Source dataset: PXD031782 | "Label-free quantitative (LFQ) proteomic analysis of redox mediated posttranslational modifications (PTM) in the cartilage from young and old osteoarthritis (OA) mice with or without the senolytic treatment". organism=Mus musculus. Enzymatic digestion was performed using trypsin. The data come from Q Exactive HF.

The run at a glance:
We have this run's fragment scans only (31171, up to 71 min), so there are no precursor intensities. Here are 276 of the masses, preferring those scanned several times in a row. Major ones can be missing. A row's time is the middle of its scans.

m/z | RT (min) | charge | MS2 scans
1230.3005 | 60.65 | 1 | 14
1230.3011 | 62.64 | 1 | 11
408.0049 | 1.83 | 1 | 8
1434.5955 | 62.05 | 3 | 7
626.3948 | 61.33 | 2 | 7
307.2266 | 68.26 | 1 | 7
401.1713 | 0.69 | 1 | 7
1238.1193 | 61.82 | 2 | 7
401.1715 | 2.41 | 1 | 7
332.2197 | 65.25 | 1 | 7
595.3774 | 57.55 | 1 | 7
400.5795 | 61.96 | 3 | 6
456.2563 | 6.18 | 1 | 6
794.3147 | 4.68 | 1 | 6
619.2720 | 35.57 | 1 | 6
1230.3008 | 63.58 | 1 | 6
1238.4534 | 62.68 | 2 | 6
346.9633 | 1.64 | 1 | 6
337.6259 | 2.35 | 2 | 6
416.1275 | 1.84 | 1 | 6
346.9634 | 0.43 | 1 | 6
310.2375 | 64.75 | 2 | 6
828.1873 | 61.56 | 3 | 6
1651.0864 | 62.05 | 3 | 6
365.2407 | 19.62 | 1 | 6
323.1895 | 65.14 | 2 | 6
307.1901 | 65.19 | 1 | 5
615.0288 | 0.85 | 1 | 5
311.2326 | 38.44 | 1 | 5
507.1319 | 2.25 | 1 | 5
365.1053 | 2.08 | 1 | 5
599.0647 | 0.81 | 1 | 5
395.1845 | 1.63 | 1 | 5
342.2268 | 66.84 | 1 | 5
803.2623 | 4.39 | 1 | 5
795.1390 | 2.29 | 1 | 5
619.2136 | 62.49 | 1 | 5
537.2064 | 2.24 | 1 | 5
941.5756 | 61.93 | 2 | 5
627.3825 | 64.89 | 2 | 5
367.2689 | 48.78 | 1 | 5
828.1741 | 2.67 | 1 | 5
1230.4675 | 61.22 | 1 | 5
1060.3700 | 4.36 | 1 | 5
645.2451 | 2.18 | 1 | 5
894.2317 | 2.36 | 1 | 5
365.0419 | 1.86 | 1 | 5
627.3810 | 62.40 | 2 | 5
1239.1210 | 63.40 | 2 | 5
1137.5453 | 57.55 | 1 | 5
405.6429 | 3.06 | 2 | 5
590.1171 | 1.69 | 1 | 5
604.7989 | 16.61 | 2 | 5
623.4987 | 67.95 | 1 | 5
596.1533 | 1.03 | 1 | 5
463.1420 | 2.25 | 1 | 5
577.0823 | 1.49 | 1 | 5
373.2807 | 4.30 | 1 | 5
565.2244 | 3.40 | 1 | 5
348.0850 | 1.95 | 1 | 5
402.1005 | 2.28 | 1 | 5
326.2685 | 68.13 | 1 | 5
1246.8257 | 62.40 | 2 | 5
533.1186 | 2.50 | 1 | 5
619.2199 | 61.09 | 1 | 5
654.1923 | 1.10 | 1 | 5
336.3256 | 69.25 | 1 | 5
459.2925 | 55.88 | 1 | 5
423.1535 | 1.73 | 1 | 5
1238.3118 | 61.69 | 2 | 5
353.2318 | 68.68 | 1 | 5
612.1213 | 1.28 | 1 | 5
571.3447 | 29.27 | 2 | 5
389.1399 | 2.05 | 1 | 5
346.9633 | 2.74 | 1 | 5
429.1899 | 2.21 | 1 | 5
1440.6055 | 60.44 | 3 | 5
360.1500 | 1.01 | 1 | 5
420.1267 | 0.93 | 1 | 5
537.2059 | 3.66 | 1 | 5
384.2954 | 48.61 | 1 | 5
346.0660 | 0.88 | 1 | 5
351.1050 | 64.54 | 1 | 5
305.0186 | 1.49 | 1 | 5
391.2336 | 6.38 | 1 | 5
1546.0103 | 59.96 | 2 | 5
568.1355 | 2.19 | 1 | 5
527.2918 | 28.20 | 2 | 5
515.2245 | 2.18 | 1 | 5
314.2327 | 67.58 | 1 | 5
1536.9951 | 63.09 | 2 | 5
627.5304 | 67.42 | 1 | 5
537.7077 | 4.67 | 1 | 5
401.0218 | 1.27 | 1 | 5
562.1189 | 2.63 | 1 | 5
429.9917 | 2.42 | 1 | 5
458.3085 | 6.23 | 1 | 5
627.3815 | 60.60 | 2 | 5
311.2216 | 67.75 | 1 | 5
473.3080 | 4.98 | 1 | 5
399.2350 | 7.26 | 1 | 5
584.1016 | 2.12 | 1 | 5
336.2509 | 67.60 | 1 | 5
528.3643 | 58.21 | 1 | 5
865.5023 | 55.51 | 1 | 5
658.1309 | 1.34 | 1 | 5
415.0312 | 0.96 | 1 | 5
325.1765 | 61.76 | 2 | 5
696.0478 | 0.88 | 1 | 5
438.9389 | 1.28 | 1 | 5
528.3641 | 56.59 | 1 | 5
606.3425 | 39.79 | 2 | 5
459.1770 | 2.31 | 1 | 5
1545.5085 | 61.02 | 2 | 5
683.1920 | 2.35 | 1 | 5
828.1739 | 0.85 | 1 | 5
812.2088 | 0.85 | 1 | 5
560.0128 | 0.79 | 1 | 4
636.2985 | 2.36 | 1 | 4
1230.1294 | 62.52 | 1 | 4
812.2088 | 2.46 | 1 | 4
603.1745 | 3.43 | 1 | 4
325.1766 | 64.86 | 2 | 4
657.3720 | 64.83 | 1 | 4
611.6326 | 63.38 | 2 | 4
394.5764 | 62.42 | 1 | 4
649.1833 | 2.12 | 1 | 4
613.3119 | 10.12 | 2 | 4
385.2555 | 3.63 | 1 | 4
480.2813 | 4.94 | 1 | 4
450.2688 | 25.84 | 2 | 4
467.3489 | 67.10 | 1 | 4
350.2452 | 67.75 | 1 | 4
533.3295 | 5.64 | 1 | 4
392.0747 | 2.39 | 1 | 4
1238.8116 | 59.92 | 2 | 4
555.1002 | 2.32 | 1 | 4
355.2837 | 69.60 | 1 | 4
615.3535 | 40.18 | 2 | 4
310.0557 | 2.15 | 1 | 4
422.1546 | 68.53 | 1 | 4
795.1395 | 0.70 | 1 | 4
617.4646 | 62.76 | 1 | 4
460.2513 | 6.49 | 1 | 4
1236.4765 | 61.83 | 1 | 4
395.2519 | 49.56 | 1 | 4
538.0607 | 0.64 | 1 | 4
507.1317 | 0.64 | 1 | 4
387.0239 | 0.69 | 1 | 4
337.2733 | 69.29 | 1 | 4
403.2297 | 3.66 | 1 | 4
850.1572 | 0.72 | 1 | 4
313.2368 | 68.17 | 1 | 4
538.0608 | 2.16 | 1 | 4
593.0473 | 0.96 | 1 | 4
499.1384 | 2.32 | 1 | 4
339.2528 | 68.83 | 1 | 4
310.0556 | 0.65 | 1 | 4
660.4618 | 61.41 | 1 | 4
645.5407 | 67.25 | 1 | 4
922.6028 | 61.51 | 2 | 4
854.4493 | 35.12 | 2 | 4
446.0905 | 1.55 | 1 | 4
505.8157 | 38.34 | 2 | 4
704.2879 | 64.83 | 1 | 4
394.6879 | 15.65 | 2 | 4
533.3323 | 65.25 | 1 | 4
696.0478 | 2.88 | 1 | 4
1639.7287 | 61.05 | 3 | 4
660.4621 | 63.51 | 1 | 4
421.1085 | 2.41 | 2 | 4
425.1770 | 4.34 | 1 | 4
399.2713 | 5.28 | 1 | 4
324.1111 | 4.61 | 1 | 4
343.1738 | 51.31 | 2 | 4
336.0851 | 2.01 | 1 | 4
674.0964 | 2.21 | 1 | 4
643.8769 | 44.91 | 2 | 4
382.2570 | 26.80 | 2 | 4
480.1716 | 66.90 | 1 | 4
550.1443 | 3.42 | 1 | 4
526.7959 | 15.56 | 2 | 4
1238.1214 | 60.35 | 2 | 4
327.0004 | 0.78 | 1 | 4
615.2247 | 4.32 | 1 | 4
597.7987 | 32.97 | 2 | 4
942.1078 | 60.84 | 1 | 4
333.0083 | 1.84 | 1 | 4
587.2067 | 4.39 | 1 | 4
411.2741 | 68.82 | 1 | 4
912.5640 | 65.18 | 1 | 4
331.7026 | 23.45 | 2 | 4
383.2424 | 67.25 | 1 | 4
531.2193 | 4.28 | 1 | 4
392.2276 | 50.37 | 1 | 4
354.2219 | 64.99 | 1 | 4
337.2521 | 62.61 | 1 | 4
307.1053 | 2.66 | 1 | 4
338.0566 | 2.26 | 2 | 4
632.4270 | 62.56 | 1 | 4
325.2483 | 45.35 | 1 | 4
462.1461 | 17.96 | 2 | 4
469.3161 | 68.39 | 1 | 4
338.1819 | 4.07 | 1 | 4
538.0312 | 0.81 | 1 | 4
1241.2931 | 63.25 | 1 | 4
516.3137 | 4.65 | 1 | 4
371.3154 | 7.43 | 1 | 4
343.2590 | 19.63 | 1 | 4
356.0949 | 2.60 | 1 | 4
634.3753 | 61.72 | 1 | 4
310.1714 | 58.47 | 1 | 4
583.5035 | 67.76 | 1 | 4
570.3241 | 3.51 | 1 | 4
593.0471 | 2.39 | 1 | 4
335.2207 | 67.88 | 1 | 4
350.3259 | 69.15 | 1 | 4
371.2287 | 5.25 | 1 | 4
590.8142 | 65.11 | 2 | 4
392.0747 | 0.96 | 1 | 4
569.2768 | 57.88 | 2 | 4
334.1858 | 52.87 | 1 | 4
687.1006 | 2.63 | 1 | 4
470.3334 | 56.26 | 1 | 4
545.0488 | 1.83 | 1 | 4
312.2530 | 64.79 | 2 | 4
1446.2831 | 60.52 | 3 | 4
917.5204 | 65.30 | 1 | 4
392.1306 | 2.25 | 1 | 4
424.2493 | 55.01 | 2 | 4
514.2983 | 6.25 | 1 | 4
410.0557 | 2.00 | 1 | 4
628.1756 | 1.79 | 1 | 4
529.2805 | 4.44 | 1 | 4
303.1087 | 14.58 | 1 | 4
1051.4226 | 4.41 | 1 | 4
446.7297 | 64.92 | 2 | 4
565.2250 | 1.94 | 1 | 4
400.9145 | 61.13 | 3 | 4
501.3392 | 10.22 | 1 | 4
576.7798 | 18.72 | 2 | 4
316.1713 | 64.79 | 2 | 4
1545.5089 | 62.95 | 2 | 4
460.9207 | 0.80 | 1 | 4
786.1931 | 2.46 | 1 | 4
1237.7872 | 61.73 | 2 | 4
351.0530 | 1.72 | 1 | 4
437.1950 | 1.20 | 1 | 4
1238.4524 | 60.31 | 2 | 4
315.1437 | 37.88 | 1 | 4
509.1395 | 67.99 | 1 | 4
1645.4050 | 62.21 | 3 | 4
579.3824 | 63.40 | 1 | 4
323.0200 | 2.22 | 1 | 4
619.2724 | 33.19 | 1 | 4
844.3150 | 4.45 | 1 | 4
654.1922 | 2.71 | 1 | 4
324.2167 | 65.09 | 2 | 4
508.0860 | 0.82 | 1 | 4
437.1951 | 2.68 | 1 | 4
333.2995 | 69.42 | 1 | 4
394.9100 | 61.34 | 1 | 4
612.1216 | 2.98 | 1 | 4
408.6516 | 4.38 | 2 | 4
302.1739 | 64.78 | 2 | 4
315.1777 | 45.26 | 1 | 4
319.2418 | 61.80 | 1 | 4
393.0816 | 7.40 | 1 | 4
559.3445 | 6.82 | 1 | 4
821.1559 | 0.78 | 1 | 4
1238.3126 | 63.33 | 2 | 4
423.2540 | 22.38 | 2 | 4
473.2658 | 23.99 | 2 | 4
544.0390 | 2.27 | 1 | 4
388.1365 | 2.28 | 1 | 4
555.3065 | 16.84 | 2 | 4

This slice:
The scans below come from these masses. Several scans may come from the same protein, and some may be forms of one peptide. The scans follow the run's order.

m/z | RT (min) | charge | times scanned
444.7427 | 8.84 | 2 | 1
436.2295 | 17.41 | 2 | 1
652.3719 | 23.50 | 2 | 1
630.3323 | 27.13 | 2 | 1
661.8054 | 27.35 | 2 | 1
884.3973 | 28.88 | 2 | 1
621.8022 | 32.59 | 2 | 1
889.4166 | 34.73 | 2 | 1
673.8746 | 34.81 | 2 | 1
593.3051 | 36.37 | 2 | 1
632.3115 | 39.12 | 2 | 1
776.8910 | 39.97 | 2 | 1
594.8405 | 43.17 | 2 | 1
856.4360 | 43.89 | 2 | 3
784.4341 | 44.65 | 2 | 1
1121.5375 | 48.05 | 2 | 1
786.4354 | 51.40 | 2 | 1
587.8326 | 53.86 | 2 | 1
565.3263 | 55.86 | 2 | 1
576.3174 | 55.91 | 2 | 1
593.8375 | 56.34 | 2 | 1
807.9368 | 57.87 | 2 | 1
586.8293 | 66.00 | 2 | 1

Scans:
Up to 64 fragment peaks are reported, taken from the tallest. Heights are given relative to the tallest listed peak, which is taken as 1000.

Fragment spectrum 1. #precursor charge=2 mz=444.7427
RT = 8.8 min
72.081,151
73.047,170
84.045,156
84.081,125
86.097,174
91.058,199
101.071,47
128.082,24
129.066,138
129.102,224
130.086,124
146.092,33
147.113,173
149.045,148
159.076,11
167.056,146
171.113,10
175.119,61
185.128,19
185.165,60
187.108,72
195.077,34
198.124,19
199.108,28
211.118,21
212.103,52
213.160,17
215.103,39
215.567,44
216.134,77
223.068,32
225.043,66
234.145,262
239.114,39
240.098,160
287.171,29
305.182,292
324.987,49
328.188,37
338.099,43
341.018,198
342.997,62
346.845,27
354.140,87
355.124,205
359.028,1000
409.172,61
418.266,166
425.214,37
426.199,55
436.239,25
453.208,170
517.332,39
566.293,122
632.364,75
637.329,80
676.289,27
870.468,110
Best hit: QQDVIASK (99%)
Protein: Lactotransferrin (Ltf, P08071)
Marked peaks: {"immonium V": 72.081, "immonium Q-NH3": 84.045, "immonium K-NH3": 84.081, "immonium L/I": 86.097, "a1": 101.071, "y1-H2O": 129.102, "y1-NH3": 130.086, "y1": 147.113, "int. AS": 159.076, "int. IA": 185.128, "int. VI-CO": 185.165, "int. DV-CO": 187.108, "int. VI": 213.160, "int. DV": 215.103, "y2-H2O": 216.134, "y2": 234.145, "b2-H2O": 239.114, "b2-NH3": 240.098, "y3-H2O": 287.171, "y3": 305.182, "int. DVI": 328.188, "b3-H2O": 354.140, "b3-NH3": 355.124, "y4": 418.266, "b4-H2O": 453.208, "y5": 517.332, "b5-H2O": 566.293, "y6": 632.364, "b6-H2O": 637.329}

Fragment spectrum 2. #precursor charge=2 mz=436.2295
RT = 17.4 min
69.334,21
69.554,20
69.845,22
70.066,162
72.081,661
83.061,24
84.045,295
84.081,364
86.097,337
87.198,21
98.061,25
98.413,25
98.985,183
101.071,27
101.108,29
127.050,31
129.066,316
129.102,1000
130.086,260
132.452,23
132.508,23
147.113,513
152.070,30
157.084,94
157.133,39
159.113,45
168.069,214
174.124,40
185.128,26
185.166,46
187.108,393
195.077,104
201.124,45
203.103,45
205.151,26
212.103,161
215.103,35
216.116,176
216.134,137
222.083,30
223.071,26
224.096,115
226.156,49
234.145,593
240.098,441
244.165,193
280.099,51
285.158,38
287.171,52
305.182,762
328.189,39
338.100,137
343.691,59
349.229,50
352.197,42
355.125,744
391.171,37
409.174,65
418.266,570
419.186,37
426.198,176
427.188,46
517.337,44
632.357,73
Relative to scan 1, this peptide measures about 17.03 Da lighter. Recurring here: that scan's y1, y2, y3, y4, y5 and y6.
Best hit: (pyro)-QQDVIASK (99%)
Protein: Lactotransferrin (Ltf, P08071)
Marked peaks: {"immonium V": 72.081, "a1": 84.045, "immonium K-NH3": 84.081, "immonium L/I": 86.097, "immonium Q": 101.071, "immonium K": 101.108, "y1-H2O": 129.102, "y1-NH3": 130.086, "y1": 147.113, "int. IA-CO": 157.133, "int. IA": 185.128, "int. DV-CO": 187.108, "y4-NH3(2+)": 201.124, "a2": 212.103, "int. DV": 215.103, "y2-H2O": 216.134, "b2-NH3": 223.071, "y2": 234.145, "b2": 240.098, "y3-H2O": 287.171, "y3": 305.182, "int. DVI": 328.189, "b3-NH3": 338.100, "b3": 355.125, "y4": 418.266, "y5": 517.337, "y6": 632.357}

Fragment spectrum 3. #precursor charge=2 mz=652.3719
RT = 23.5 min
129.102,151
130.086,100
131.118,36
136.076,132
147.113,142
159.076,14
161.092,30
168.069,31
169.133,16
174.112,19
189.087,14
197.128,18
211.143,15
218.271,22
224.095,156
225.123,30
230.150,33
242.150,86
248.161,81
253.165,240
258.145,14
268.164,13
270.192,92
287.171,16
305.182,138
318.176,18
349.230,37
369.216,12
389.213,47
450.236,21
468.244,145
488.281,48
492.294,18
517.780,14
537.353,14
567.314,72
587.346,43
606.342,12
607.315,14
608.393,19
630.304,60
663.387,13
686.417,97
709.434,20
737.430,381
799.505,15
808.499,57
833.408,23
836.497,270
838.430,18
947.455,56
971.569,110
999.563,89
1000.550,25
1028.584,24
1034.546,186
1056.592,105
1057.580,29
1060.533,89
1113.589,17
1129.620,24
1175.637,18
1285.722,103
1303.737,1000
Best hit: LRPVAAEVYGTK (99%)
Protein: Lactotransferrin (Ltf, P08071)
Marked peaks: {"y1-H2O": 129.102, "y1-NH3": 130.086, "immonium Y": 136.076, "y1": 147.113, "int. GT": 159.076, "int. PV-CO": 169.133, "int. PV": 197.128, "y2-H2O": 230.150, "int. VAA": 242.150, "y2": 248.161, "b2-NH3": 253.165, "int. PVA": 268.164, "b2": 270.192, "y3-H2O": 287.171, "y3": 305.182, "b7(2+)": 369.216, "y4-H2O": 450.236, "y4": 468.244, "y10(2+)": 517.780, "b5": 537.353, "y5": 567.314, "b6": 608.393, "a7": 709.434, "b7": 737.430, "a8": 808.499, "b8": 836.497, "y8": 838.430, "a9": 971.569, "b9": 999.563, "a10": 1028.584, "y10": 1034.546, "b10": 1056.592, "precursor": 1303.737}
Probably co-isolated: TSDNSIVVVAGNK/2 at m/z 652.35, with b2 189.087, y3 318.176, y4 389.213, y5 488.281, y7 686.417, y8 799.505

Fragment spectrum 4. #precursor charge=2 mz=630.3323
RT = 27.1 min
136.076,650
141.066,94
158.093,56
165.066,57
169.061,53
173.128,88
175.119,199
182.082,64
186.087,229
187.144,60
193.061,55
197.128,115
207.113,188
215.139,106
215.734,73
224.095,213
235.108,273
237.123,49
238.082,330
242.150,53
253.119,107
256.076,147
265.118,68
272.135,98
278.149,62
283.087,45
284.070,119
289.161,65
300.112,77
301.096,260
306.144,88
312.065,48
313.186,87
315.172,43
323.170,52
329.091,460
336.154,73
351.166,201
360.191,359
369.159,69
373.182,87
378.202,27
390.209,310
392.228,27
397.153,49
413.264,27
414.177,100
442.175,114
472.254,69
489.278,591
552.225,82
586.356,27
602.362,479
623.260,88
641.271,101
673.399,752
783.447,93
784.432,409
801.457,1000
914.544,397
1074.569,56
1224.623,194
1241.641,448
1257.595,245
Best hit: (cam)-QC(cam)IQAIVTNR (75%)
Protein: Lactotransferrin (Ltf, P08071), if the peptide is right
Marked peaks: {"a1": 158.093, "y1": 175.119, "b1": 186.087, "int. IQ": 242.150, "y2-NH3": 272.135, "y2": 289.161, "int. IQA": 313.186, "b2-NH3": 329.091, "y3-NH3": 373.182, "y3": 390.209, "y7-H2O(2+)": 392.228, "b3-NH3": 442.175, "y4-NH3": 472.254, "y4": 489.278, "y5": 602.362, "b5-NH3": 641.271, "y6": 673.399, "y7-H2O": 783.447, "y7-NH3": 784.432, "y7": 801.457, "y8": 914.544, "y9": 1074.569}

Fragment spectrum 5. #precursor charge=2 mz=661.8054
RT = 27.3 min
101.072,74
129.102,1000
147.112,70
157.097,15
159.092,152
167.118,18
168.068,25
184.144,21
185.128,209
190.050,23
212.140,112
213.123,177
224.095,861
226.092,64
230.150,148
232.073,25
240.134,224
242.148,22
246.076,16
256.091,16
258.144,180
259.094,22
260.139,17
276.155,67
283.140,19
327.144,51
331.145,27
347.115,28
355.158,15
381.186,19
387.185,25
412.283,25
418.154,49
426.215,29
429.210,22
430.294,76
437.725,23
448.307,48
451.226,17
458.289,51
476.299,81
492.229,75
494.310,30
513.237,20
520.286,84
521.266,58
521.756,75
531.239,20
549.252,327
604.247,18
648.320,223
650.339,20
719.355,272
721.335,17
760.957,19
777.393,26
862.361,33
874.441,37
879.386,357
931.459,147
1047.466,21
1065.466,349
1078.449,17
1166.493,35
Best hit: (cam)-VTWC(cam)AVGSEEK (90%)
Protein: Lactotransferrin (Ltf, P08071)
Marked peaks: {"a1": 129.102, "y1": 147.112, "b1": 157.097, "immonium W": 159.092, "a2": 230.150, "int. C(cam)A": 232.073, "b2-H2O": 240.134, "b2": 258.144, "int. EE": 259.094, "y2": 276.155, "int. C(cam)AV": 331.145, "int. WC(cam)": 347.115, "y3-H2O": 387.185, "int. WC(cam)A": 418.154, "b3-H2O": 426.215, "y4": 492.229, "y5-H2O": 531.239, "y5": 549.252, "y6": 648.320, "y7": 719.355, "y8-NH3": 862.361, "y8": 879.386, "y9": 1065.466}

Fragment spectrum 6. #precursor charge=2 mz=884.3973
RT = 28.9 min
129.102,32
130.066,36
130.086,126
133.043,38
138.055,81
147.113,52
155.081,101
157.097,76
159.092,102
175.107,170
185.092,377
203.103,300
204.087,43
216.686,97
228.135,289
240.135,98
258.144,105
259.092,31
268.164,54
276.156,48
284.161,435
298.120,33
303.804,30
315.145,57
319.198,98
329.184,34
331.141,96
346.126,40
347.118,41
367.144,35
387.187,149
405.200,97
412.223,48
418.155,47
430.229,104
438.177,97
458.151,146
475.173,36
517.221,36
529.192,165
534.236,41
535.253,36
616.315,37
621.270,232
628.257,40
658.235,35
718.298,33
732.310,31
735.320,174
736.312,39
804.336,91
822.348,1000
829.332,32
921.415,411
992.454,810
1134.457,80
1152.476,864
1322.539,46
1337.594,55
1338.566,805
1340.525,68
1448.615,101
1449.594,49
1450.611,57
Best hit: TTVQWC(cam)AVSNSEEEK (99%)
Protein: Lactotransferrin (Ltf, P08071)
Marked peaks: {"y1-H2O": 129.102, "y1-NH3": 130.086, "immonium C(cam)": 133.043, "y1": 147.113, "immonium W": 159.092, "a2": 175.107, "b2-H2O": 185.092, "b2": 203.103, "int. VQ": 228.135, "y2-H2O": 258.144, "int. EE": 259.092, "y2": 276.156, "b3-H2O": 284.161, "int. QW": 315.145, "int. TVQ": 329.184, "int. C(cam)AV": 331.141, "int. SEE": 346.126, "int. WC(cam)": 347.118, "y3-H2O": 387.187, "y3": 405.200, "b4-H2O": 412.223, "int. WC(cam)A": 418.155, "b4": 430.229, "int. QWC(cam)": 475.173, "y4-NH3": 517.221, "y4": 534.236, "b5": 616.315, "y5": 621.270, "y6-NH3": 718.298, "y6": 735.320, "y7-H2O": 804.336, "y7": 822.348, "y8": 921.415, "y9": 992.454, "y10": 1152.476, "y11": 1338.566, "y12-H2O": 1448.615, "y12-NH3": 1449.594}

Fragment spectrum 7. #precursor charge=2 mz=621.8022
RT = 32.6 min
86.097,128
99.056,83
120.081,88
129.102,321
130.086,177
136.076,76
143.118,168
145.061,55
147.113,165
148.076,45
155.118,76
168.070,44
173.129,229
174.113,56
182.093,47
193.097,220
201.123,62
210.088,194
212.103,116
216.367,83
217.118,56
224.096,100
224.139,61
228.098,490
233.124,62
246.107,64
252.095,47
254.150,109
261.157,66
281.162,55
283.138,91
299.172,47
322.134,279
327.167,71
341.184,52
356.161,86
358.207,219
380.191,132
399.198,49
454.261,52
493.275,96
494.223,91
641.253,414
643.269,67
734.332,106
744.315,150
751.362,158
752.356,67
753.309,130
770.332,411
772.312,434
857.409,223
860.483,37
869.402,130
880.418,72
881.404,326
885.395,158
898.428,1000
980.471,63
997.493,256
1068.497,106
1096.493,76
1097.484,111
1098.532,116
Best hit: GSTVFEELPNK with a sodium ion in place of a proton (+21.982 Da); the site is not settled (90%)
Protein: Lactotransferrin (Ltf, P08071)
Marked peaks: {"immonium L/I": 86.097, "immonium F": 120.081, "y1-H2O": 129.102, "y1-NH3": 130.086, "b2": 145.061, "y1": 147.113, "int. TV-CO": 173.129, "int. TV": 201.123, "int. PN": 212.103, "b3-H2O": 228.098, "b3": 246.107, "y2": 261.157, "b4-H2O": 327.167, "y3-NH3": 341.184, "y3": 358.207, "y4-NH3": 454.261, "b6": 643.269, "y6-NH3": 734.332, "a7": 744.315, "y6": 751.362, "b7": 772.312, "y7-H2O": 880.418, "y7-NH3": 881.404, "b8": 885.395, "y7": 898.428, "y8-NH3": 980.471, "y8": 997.493, "a10": 1068.497, "b10": 1096.493, "y9": 1098.532}

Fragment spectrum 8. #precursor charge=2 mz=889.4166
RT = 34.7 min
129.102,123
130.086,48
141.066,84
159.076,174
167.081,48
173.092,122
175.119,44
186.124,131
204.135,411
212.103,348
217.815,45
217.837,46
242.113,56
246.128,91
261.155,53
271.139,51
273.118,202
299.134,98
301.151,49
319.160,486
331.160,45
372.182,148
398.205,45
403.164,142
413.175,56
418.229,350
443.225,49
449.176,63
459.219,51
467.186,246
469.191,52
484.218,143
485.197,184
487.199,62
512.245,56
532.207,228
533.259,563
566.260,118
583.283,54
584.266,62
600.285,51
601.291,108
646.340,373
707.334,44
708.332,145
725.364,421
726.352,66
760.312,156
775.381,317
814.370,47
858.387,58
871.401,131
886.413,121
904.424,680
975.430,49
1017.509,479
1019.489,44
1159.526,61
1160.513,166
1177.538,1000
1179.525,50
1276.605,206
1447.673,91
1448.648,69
Best hit: ASATGNVC(cam)IEEIDVDGK (99%)
Protein: Lamin-B1 (Lmnb1, P14733)
Marked peaks: {"y1-H2O": 129.102, "y1-NH3": 130.086, "b2-H2O": 141.066, "b2": 159.076, "int. AT": 173.092, "y2-H2O": 186.124, "y2": 204.135, "b3-H2O": 212.103, "int. GNV": 271.139, "int. TGN": 273.118, "y3-H2O": 301.151, "y3": 319.160, "b4": 331.160, "int. C(cam)IE": 403.164, "y4": 418.229, "b6-H2O": 484.218, "b6-NH3": 485.197, "int. EEID": 487.199, "int. C(cam)IEE": 532.207, "y5": 533.259, "b7-H2O": 583.283, "b7-NH3": 584.266, "b7": 601.291, "y6": 646.340, "y7": 775.381, "y8-H2O": 886.413, "y8": 904.424, "y9": 1017.509, "y10-H2O": 1159.526, "y10-NH3": 1160.513, "y10": 1177.538, "y11": 1276.605, "y13": 1447.673}

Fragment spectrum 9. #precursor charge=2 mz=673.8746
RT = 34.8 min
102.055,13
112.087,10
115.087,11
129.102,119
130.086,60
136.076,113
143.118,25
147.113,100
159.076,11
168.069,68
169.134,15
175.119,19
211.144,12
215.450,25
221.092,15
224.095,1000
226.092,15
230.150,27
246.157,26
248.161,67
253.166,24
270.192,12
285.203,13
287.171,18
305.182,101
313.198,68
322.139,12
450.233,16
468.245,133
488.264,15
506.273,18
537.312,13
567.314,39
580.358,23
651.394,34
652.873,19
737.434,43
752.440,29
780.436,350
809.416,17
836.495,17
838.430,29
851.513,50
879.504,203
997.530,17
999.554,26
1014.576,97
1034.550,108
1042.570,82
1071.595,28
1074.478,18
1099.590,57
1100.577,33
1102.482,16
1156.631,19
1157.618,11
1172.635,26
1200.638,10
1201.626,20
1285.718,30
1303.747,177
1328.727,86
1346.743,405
Against scan 3, this peptide measures about 43.01 Da heavier. Recurring here: that scan's y1, y2, y3, y4, y5, y8 and y10. Shifted by that mass: scan 3's b2 to 313.198, b5 to 580.358, b6 to 651.394, b7 to 780.436, b8 to 879.504.
Best hit: (carb)-LRPVAAEVYGTK (80%)
Protein: Lactotransferrin (Ltf, P08071), if the peptide is right
Marked peaks: {"immonium E": 102.055, "immonium R-NH3": 112.087, "a1": 129.102, "y1-NH3": 130.086, "immonium Y": 136.076, "y1": 147.113, "int. GT": 159.076, "int. YG": 221.092, "y2-H2O": 230.150, "y2": 248.161, "a2": 285.203, "y3-H2O": 287.171, "y3": 305.182, "b2": 313.198, "int. YGT": 322.139, "y4-H2O": 450.233, "y4": 468.245, "y5": 567.314, "b5": 580.358, "b6": 651.394, "a7": 752.440, "b7": 780.436, "y8": 838.430, "a8": 851.513, "b8": 879.504, "a9": 1014.576, "y10": 1034.550, "b9": 1042.570, "a10": 1071.595, "b10": 1099.590, "y11-H2O": 1172.635, "b11": 1200.638, "precursor": 1346.743}

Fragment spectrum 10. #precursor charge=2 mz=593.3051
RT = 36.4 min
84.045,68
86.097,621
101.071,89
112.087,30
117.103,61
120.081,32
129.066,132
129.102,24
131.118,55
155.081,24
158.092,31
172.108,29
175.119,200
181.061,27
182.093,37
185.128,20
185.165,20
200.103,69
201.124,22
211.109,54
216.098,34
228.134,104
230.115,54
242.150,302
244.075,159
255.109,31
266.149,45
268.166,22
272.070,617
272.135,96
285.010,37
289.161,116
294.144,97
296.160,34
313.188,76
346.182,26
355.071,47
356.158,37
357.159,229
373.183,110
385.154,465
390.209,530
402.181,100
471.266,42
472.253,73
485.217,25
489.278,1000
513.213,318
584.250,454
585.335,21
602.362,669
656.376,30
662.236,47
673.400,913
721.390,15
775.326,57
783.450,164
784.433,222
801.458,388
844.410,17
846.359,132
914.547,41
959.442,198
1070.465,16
Best hit: (pyro)-QC(cam)IQAIVTNR (99%)
Protein: Lactotransferrin (Ltf, P08071)
Marked peaks: {"a1": 84.045, "immonium L/I": 86.097, "immonium Q": 101.071, "immonium R-NH3": 112.087, "y1-NH3": 158.092, "int. QA-CO": 172.108, "y1": 175.119, "int. AI": 185.128, "int. QA": 200.103, "int. VT": 201.124, "int. TN": 216.098, "int. IQ": 242.150, "a2": 244.075, "b2": 272.070, "y2-NH3": 272.135, "y2": 289.161, "int. IQA": 313.188, "a3": 357.159, "y3-NH3": 373.183, "b3": 385.154, "y3": 390.209, "int. C(cam)IQ": 402.181, "y4-H2O": 471.266, "y4-NH3": 472.253, "a4": 485.217, "y4": 489.278, "b4": 513.213, "b5": 584.250, "y5-NH3": 585.335, "y5": 602.362, "y6-NH3": 656.376, "y6": 673.400, "y7-H2O": 783.450, "y7-NH3": 784.433, "y7": 801.458, "y8": 914.547}

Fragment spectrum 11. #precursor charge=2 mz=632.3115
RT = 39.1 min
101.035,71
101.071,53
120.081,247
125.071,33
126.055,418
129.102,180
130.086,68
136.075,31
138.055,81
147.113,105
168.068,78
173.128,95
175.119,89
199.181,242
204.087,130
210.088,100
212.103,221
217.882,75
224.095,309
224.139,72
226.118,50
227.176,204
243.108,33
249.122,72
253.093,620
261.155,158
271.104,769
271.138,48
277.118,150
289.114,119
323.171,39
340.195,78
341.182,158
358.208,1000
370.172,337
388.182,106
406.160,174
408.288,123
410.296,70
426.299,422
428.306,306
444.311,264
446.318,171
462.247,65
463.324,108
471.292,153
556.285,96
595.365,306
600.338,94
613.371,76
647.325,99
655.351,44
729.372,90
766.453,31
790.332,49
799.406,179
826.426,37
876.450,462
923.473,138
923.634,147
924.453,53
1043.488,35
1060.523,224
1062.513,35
Relative to scan 7, the neutral mass is about 21.02 Da heavier. Recurring here: that scan's y1, y2 and y3.
Best hit: (carb)-GSTVFEELPNK (80%)
Protein: Lactotransferrin (Ltf, P08071), if the peptide is right
Marked peaks: {"b1": 101.035, "immonium F": 120.081, "y1-H2O": 129.102, "y1-NH3": 130.086, "y1": 147.113, "y2": 261.155, "b3-H2O": 271.104, "b3": 289.114, "y3-H2O": 340.195, "y3-NH3": 341.182, "y3": 358.208, "b4-H2O": 370.172, "b4": 388.182, "int. FEE": 406.160, "y4": 471.292, "y5": 600.338, "y6": 729.372, "y7": 876.450}

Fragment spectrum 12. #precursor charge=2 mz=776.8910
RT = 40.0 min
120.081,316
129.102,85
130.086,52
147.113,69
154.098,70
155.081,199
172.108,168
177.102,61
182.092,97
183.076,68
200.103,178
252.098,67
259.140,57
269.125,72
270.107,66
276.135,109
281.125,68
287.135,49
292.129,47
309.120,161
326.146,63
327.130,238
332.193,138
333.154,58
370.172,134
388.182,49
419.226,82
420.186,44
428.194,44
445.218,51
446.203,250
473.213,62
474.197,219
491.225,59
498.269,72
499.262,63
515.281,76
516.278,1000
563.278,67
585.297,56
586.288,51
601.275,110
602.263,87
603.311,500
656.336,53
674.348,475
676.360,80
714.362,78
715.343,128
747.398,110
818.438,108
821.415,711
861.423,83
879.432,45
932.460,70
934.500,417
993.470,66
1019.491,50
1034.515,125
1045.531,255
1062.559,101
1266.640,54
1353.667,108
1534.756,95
Best hit: QASGFQLFASPSGQK (99%)
Protein: Lactotransferrin (Ltf, P08071)
Marked peaks: {"immonium F": 120.081, "y1-H2O": 129.102, "y1-NH3": 130.086, "y1": 147.113, "a2": 172.108, "b2-H2O": 182.092, "b2-NH3": 183.076, "b2": 200.103, "a3": 259.140, "b3-H2O": 269.125, "b3-NH3": 270.107, "int. FQ": 276.135, "b3": 287.135, "int. SGF": 292.129, "b4-H2O": 326.146, "b4-NH3": 327.130, "y3": 332.193, "int. GFQ": 333.154, "int. PSGQ": 370.172, "y4": 419.226, "int. SGFQ": 420.186, "b5-H2O": 473.213, "b5-NH3": 474.197, "b5": 491.225, "y5-H2O": 498.269, "y5": 516.278, "y6-H2O": 585.297, "y6-NH3": 586.288, "b6-H2O": 601.275, "b6-NH3": 602.263, "y6": 603.311, "y7-H2O": 656.336, "y7": 674.348, "b7-H2O": 714.362, "b7-NH3": 715.343, "y8": 821.415, "b8-H2O": 861.423, "b8": 879.432, "b9-H2O": 932.460, "y9": 934.500, "b10-H2O": 1019.491, "y10-NH3": 1045.531, "y10": 1062.559, "y12": 1266.640}

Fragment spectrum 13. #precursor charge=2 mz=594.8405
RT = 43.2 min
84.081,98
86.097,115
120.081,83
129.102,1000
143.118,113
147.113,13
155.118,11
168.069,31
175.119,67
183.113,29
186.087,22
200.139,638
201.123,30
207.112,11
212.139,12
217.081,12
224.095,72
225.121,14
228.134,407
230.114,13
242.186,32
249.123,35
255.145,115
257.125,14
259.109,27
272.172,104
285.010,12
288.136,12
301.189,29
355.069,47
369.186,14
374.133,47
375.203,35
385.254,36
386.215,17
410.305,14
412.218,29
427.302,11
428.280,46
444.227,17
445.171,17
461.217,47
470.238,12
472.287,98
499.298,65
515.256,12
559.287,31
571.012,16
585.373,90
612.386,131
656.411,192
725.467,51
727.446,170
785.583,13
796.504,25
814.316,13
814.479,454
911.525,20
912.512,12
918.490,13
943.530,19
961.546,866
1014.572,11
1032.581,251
Best hit: (cam)-VAFSAALSLPR (80%)
Protein: EMILIN-1 (Emilin1, Q99K41), if the peptide is right
Marked peaks: {"immonium L/I": 86.097, "immonium F": 120.081, "a1": 129.102, "y1": 175.119, "int. LS-H2O": 183.113, "a2": 200.139, "int. LS": 201.123, "b2": 228.134, "int. SAA": 230.114, "y2-NH3": 255.145, "y2": 272.172, "b3": 375.203, "y3": 385.254, "b4-H2O": 444.227, "y4": 472.287, "b5-H2O": 515.256, "y5": 585.373, "y6": 656.411, "y7": 727.446, "y8": 814.479, "y9-H2O": 943.530, "y9": 961.546, "y10": 1032.581}

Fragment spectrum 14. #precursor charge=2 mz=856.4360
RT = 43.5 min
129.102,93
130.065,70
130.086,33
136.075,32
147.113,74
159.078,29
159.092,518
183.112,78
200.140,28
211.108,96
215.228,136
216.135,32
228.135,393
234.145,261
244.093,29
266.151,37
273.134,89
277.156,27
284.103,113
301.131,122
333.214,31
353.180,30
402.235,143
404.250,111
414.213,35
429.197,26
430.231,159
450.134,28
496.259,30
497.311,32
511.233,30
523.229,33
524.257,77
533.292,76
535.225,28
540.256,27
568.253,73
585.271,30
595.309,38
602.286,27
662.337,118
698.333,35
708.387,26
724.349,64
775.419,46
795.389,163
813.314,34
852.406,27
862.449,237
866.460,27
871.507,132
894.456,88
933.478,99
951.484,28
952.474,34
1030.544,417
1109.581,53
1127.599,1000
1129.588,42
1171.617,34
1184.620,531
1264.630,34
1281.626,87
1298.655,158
Best hit: LNWNGPPASLEEAVSK (99%)
Protein: Lactotransferrin (Ltf, P08071)
Marked peaks: {"y1-H2O": 129.102, "y1-NH3": 130.086, "y1": 147.113, "int. AS": 159.078, "immonium W": 159.092, "a2": 200.140, "b2-NH3": 211.108, "y2-H2O": 216.135, "b2": 228.135, "y2": 234.145, "int. PPA": 266.151, "int. NW-CO": 273.134, "int. NW": 301.131, "y3": 333.214, "int. PPAS": 353.180, "y4": 404.250, "b3": 414.213, "int. EEAV": 429.197, "b4-NH3": 511.233, "y5": 533.292, "b5-NH3": 568.253, "b5": 585.271, "int. PPASLE": 595.309, "y6": 662.337, "y7": 775.419, "y8": 862.449, "y9": 933.478, "y10": 1030.544, "y11-H2O": 1109.581, "y11": 1127.599, "y12": 1184.620, "y13-NH3": 1281.626, "y13": 1298.655}

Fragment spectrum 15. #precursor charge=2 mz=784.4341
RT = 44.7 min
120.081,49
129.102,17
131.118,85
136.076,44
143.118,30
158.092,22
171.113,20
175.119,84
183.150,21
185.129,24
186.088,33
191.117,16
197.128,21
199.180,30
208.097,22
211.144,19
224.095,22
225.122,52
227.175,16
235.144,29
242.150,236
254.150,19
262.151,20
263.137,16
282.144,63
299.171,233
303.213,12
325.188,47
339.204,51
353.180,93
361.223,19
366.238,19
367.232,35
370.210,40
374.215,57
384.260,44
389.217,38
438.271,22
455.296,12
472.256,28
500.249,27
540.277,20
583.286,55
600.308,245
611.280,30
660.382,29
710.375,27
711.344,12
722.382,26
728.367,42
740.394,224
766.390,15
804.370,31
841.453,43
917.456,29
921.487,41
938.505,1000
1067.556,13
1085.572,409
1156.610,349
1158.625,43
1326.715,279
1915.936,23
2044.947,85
Best hit: LQGLAFPLQPEAQR (99%)
Protein: Twinfilin-2 (Twf2, Q9Z0P5)
Marked peaks: {"immonium F": 120.081, "int. GL-CO": 143.118, "y1-NH3": 158.092, "int. GL": 171.113, "y1": 175.119, "int. PL-CO": 183.150, "int. LA": 185.129, "int. QG": 186.088, "int. PL": 211.144, "b2-NH3": 225.122, "b2": 242.150, "b3-NH3": 282.144, "b3": 299.171, "int. PLQ": 339.204, "int. QGLA": 370.210, "y3": 374.215, "int. GLAF": 389.217, "y5-NH3": 583.286, "y5": 600.308, "y6-NH3": 711.344, "y6": 728.367, "y7": 841.453, "y8-NH3": 921.487, "y8": 938.505, "y9-H2O": 1067.556, "y9": 1085.572, "y10": 1156.610, "y12": 1326.715}

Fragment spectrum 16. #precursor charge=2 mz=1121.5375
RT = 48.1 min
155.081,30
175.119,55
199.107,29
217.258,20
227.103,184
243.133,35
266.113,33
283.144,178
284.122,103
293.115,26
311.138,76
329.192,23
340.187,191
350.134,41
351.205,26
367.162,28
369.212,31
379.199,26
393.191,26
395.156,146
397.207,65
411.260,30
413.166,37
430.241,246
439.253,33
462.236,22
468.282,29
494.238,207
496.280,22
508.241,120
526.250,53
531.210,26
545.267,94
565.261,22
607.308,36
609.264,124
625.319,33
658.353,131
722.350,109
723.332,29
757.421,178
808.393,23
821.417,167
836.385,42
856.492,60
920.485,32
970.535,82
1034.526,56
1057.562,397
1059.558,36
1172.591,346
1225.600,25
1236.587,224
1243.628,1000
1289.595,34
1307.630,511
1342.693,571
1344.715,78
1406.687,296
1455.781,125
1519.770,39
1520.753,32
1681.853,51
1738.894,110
Best hit: FYEGPELVADSNVVLDTAM(ox)R (99%)
Protein: Cartilage oligomeric matrix protein (Comp, Q9R0G6)
Marked peaks: {"y1": 175.119, "int. EGP-H2O": 266.113, "a2": 283.144, "int. EGP": 284.122, "b2": 311.138, "y3-CH4SO": 329.192, "int. PEL": 340.187, "int. YEG": 350.134, "y3": 393.191, "int. GPEL": 397.207, "int. EGPE": 413.166, "y4-CH4SO": 430.241, "int. PELV": 439.253, "y4": 494.238, "y5-CH4SO": 545.267, "y5": 609.264, "int. PELVAD": 625.319, "y6-CH4SO": 658.353, "y6": 722.350, "y7-CH4SO": 757.421, "y7": 821.417, "b7": 836.385, "y8-CH4SO": 856.492, "y8": 920.485, "y9-CH4SO": 970.535, "y9": 1034.526, "y10-CH4SO": 1057.562, "y11-CH4SO": 1172.591, "y11": 1236.587, "y12-CH4SO": 1243.628, "y12": 1307.630, "y13-CH4SO": 1342.693, "y13": 1406.687, "y14-CH4SO": 1455.781, "y14": 1519.770, "y17-CH4SO": 1738.894}

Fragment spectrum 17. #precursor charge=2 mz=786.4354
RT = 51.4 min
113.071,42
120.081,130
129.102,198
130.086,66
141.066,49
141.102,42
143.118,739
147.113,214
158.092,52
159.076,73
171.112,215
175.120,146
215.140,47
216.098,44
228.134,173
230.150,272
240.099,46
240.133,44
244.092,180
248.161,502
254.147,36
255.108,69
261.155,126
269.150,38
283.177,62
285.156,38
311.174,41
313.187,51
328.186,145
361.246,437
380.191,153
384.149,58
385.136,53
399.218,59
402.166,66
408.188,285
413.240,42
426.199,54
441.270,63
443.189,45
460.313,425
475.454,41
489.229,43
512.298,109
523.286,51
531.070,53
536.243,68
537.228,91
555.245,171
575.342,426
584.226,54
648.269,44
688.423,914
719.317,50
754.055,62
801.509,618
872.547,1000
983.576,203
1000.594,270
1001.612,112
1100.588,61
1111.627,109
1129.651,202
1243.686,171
Best hit: GIGTNEQAIIDVLTK (99%)
Protein: Annexin A8 (Anxa8, O35640)
Marked peaks: {"y1-H2O": 129.102, "y1-NH3": 130.086, "int. GT-H2O": 141.066, "a2": 143.118, "y1": 147.113, "int. GT": 159.076, "b2": 171.112, "int. LT": 215.140, "int. TN": 216.098, "b3": 228.134, "y2-H2O": 230.150, "int. NE": 244.092, "y2": 248.161, "b4-H2O": 311.174, "int. QAI": 313.187, "int. IDV": 328.186, "y3": 361.246, "int. GTNE": 402.166, "int. AIID": 413.240, "b5-NH3": 426.199, "int. IIDV": 441.270, "int. NEQA": 443.189, "y4": 460.313, "b6-NH3": 555.245, "y5": 575.342, "y6": 688.423, "y7": 801.509, "y8": 872.547, "y9-NH3": 983.576, "y9": 1000.594, "y10-H2O": 1111.627, "y10": 1129.651, "y11": 1243.686}

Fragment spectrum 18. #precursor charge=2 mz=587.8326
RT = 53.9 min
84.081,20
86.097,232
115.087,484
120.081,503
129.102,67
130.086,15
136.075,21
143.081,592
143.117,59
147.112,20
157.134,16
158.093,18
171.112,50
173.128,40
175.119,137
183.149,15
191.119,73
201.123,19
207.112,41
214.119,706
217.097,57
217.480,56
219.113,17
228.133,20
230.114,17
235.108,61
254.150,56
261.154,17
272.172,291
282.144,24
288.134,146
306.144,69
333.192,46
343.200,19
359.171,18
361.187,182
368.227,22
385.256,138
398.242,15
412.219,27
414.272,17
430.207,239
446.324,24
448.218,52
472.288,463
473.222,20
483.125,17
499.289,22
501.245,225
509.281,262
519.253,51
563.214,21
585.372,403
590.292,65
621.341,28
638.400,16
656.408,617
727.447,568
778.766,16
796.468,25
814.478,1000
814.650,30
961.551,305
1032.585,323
Best hit: (carb)-VAFSAALSLPR (90%)
Protein: EMILIN-1 (Emilin1, Q99K41)
Marked peaks: {"immonium L/I": 86.097, "a1": 115.087, "immonium F": 120.081, "b1": 143.081, "y1-NH3": 158.093, "int. LS-CO": 173.128, "y1": 175.119, "int. AF-CO": 191.119, "int. LS": 201.123, "int. FS-CO": 207.112, "b2": 214.119, "int. FS-H2O": 217.097, "int. AF": 219.113, "int. SAA": 230.114, "int. FS": 235.108, "y2": 272.172, "int. AFS-H2O": 288.134, "int. AFS": 306.144, "a3": 333.192, "int. SAAL": 343.200, "b3": 361.187, "y3-NH3": 368.227, "y3": 385.256, "b4-H2O": 430.207, "b4": 448.218, "y4": 472.288, "b5-H2O": 501.245, "b5": 519.253, "y5": 585.372, "b6": 590.292, "y6-H2O": 638.400, "y6": 656.408, "y7": 727.447, "y8-H2O": 796.468, "y8": 814.478, "y9": 961.551, "y10": 1032.585}

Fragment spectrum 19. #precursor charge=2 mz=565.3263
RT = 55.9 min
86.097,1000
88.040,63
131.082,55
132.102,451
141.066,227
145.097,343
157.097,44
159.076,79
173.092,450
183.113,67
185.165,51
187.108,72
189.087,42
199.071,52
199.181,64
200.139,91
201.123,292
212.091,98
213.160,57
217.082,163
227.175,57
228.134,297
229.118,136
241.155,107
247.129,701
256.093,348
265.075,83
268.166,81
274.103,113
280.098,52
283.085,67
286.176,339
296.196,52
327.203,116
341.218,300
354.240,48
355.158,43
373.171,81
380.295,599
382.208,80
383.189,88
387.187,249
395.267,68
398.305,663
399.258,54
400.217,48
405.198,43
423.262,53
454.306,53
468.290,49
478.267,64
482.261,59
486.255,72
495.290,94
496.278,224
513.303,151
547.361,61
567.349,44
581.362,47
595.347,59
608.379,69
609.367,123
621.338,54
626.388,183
Best hit: TALLNLVGTDL (99%)
Protein: Annexin A8 (Anxa8, O35640)
Marked peaks: {"immonium L/I": 86.097, "immonium D": 88.040, "int. GT-CO": 131.082, "y1": 132.102, "int. GT-H2O": 141.066, "a2": 145.097, "int. VG": 157.097, "int. GT": 159.076, "b2": 173.092, "int. LV-CO": 185.165, "int. TD-CO": 189.087, "int. TD-H2O": 199.071, "int. LL-CO": 199.181, "int. LN-CO": 200.139, "int. LV": 213.160, "int. TD": 217.082, "int. LL": 227.175, "int. LN": 228.134, "y2-H2O": 229.118, "y2": 247.129, "int. GTD-H2O": 256.093, "b3-H2O": 268.166, "int. GTD": 274.103, "b3": 286.176, "int. NLV": 327.203, "int. LLN": 341.218, "int. VGTD": 373.171, "y4-H2O": 387.187, "b4": 399.258, "y4": 405.198, "int. LLNL": 454.306, "y5-H2O": 486.255, "b5-H2O": 495.290, "b5-NH3": 496.278, "b5": 513.303, "b6-H2O": 608.379, "b6-NH3": 609.367, "b6": 626.388}

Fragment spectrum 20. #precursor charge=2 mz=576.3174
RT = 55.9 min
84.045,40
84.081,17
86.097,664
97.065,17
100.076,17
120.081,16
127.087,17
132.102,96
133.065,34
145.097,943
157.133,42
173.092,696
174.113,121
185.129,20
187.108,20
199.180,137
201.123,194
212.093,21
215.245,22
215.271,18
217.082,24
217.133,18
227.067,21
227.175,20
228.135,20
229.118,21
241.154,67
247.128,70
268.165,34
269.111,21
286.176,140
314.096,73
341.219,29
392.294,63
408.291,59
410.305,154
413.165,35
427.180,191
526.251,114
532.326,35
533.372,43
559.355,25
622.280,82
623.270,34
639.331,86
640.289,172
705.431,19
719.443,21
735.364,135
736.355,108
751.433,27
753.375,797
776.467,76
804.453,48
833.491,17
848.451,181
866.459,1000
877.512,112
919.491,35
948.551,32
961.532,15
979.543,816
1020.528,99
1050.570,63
Compared with scan 19, the neutral mass is about 21.98 Da heavier. Recurring here: that scan's b2, b3 and y1. Shifted by that mass: scan 19's y2 to 269.111, y4 to 427.180.
Best hit: TALLNLVGTDL plus a sodium ion in place of a proton (+21.982 Da), site not determined (90%)
Protein: Annexin A8 (Anxa8, O35640)
Marked peaks: {"immonium L/I": 86.097, "y1": 132.102, "a2": 145.097, "int. AL-CO": 157.133, "b2": 173.092, "int. AL": 185.129, "int. LL-CO": 199.180, "int. LL": 227.175, "int. LN": 228.135, "b3-H2O": 268.165, "y2": 269.111, "b3": 286.176, "int. LLN": 341.219, "y4": 427.180, "y5": 526.251, "y6": 639.331, "y7-H2O": 735.364, "y7-NH3": 736.355, "y7": 753.375, "y8-H2O": 848.451, "y8": 866.459, "y9-H2O": 961.532, "y9": 979.543, "b10": 1020.528}

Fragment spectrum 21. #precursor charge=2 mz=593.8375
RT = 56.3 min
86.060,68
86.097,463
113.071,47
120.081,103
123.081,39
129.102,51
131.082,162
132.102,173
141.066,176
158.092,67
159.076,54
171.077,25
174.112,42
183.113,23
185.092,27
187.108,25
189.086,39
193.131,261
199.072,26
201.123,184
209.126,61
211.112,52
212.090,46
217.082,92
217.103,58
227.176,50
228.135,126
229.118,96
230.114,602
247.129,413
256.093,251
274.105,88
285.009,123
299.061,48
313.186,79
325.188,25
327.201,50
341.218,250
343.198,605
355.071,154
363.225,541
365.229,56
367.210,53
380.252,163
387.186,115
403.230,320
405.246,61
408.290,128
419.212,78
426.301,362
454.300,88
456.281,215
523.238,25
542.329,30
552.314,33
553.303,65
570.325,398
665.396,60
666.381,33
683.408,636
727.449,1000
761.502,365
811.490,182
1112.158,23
Compared with scan 19, the neutral mass is about 57.02 Da heavier. Shared peaks include that scan's y1 and y2. Moved by the same mass: that scan's b2 to 230.114, b3 to 343.198, b4 to 456.281, b5 to 570.325, b6 to 683.408.
Best hit: (cam)-TALLNLVGTDL (90%)
Protein: Annexin A8 (Anxa8, O35640)
Marked peaks: {"immonium L/I": 86.097, "a1": 131.082, "y1": 132.102, "b1": 159.076, "int. TD-CO": 189.086, "int. TD-H2O": 199.072, "int. TD": 217.082, "int. LL": 227.176, "int. LN": 228.135, "y2-H2O": 229.118, "b2": 230.114, "y2": 247.129, "int. GTD-H2O": 256.093, "int. GTD": 274.105, "b3-H2O": 325.188, "int. NLV": 327.201, "int. LLN": 341.218, "b3": 343.198, "y4-H2O": 387.186, "int. LLNL": 454.300, "b4": 456.281, "a5": 542.329, "b5-H2O": 552.314, "b5-NH3": 553.303, "b5": 570.325, "b6-H2O": 665.396, "b6-NH3": 666.381, "b6": 683.408}

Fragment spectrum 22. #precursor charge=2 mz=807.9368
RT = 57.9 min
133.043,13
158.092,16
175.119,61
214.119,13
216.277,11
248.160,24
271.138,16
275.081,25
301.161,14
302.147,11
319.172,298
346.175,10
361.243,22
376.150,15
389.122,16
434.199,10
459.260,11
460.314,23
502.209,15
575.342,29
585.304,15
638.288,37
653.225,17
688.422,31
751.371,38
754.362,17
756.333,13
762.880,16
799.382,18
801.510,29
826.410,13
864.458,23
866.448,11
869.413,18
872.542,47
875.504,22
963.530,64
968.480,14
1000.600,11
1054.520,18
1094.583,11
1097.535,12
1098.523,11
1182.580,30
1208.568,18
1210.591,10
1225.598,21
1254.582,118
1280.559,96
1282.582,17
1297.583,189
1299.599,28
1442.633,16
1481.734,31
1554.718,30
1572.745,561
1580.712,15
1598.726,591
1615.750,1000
Best hit: (carb)-GIGTNEQAIIDVLTK (40%)
Protein: Annexin A8 (Anxa8, O35640), if the peptide is right
Marked peaks: {"b2": 214.119, "y2": 248.160, "b3": 271.138, "y3": 361.243, "y4": 460.314, "y5": 575.342, "y6": 688.422, "y7": 801.510, "y8": 872.542, "y9": 1000.600}

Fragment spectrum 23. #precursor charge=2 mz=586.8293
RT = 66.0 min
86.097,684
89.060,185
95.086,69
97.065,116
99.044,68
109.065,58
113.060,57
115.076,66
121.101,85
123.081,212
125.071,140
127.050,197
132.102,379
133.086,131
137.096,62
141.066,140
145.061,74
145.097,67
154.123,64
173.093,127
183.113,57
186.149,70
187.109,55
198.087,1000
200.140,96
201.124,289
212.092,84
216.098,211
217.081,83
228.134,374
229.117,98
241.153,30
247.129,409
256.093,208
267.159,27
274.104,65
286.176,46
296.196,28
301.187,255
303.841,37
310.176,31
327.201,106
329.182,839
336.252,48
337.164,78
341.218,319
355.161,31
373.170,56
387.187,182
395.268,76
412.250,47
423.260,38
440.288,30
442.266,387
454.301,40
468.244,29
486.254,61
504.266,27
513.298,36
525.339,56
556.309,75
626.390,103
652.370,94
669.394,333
Against scan 21, this peptide measures about 14.02 Da lighter. Recurring here: that scan's y1 and y2. Moved by the same mass: that scan's b1 to 145.061, b2 to 216.098, b3 to 329.182, b4 to 442.266, b5 to 556.309.
Best hit: (carb)-TALLNLVGTDL (90%)
Protein: Annexin A8 (Anxa8, O35640)
Marked peaks: {"immonium L/I": 86.097, "y1": 132.102, "b1": 145.061, "b2-H2O": 198.087, "int. LN-CO": 200.140, "b2": 216.098, "int. TD": 217.081, "int. LN": 228.134, "y2-H2O": 229.117, "y2": 247.129, "int. GTD-H2O": 256.093, "int. GTD": 274.104, "a3": 301.187, "int. NLV": 327.201, "b3": 329.182, "int. LLN": 341.218, "int. VGTD": 373.170, "y4-H2O": 387.187, "int. LNLV": 440.288, "b4": 442.266, "int. LLNL": 454.301, "y5-H2O": 486.254, "y5": 504.266, "b5": 556.309, "b6-NH3": 652.370, "b6": 669.394}

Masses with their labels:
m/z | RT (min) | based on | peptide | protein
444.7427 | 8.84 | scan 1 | QQDVIASK | Ltf
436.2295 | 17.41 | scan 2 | (pyro)-QQDVIASK | Ltf
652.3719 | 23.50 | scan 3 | LRPVAAEVYGTK | Ltf
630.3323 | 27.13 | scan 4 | (cam)-QC(cam)IQAIVTNR (uncertain) | Ltf, if the peptide is right
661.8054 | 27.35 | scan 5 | (cam)-VTWC(cam)AVGSEEK | Ltf
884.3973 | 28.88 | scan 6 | TTVQWC(cam)AVSNSEEEK | Ltf
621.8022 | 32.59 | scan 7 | GSTVFEELPNK with a sodium ion in place of a proton (+21.982 Da); the site is not settled | Ltf
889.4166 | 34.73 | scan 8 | ASATGNVC(cam)IEEIDVDGK | Lmnb1
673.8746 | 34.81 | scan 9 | (carb)-LRPVAAEVYGTK (uncertain) | Ltf, if the peptide is right
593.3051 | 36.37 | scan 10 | (pyro)-QC(cam)IQAIVTNR | Ltf
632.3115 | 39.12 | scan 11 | (carb)-GSTVFEELPNK (uncertain) | Ltf, if the peptide is right
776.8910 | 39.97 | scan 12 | QASGFQLFASPSGQK | Ltf
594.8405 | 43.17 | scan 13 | (cam)-VAFSAALSLPR (uncertain) | Emilin1, if the peptide is right
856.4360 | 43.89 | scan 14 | LNWNGPPASLEEAVSK | Ltf
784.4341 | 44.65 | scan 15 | LQGLAFPLQPEAQR | Twf2
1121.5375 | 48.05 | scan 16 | FYEGPELVADSNVVLDTAM(ox)R | Comp
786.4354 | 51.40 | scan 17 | GIGTNEQAIIDVLTK | Anxa8
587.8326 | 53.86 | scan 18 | (carb)-VAFSAALSLPR | Emilin1
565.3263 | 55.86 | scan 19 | TALLNLVGTDL | Anxa8
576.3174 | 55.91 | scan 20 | TALLNLVGTDL, carrying a sodium ion in place of a proton (+21.982 Da) at an undetermined site | Anxa8
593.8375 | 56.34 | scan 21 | (cam)-TALLNLVGTDL | Anxa8
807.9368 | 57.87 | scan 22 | (carb)-GIGTNEQAIIDVLTK (only a guess) | Anxa8, if the peptide is right
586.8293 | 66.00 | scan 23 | (carb)-TALLNLVGTDL | Anxa8

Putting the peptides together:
- Scans 1, 2, 3, 5, 6, 7, 10, 12 and 14: 8 peptides of Lactotransferrin (Ltf, P08071). These scans cover residues 22-36, 62-71, 92-103, 154-169, 229-239, 300-314, 353-360 and 363-373 of its 707 residues. Scans 4, 9 and 11 may belong here too.
- Scans 17, 19, 20, 21 and 23: 2 peptides of Annexin A8 (Anxa8, O35640). These scans cover residues 36-50 and 317-327 of its 327 residues. Scan 22 may belong here too.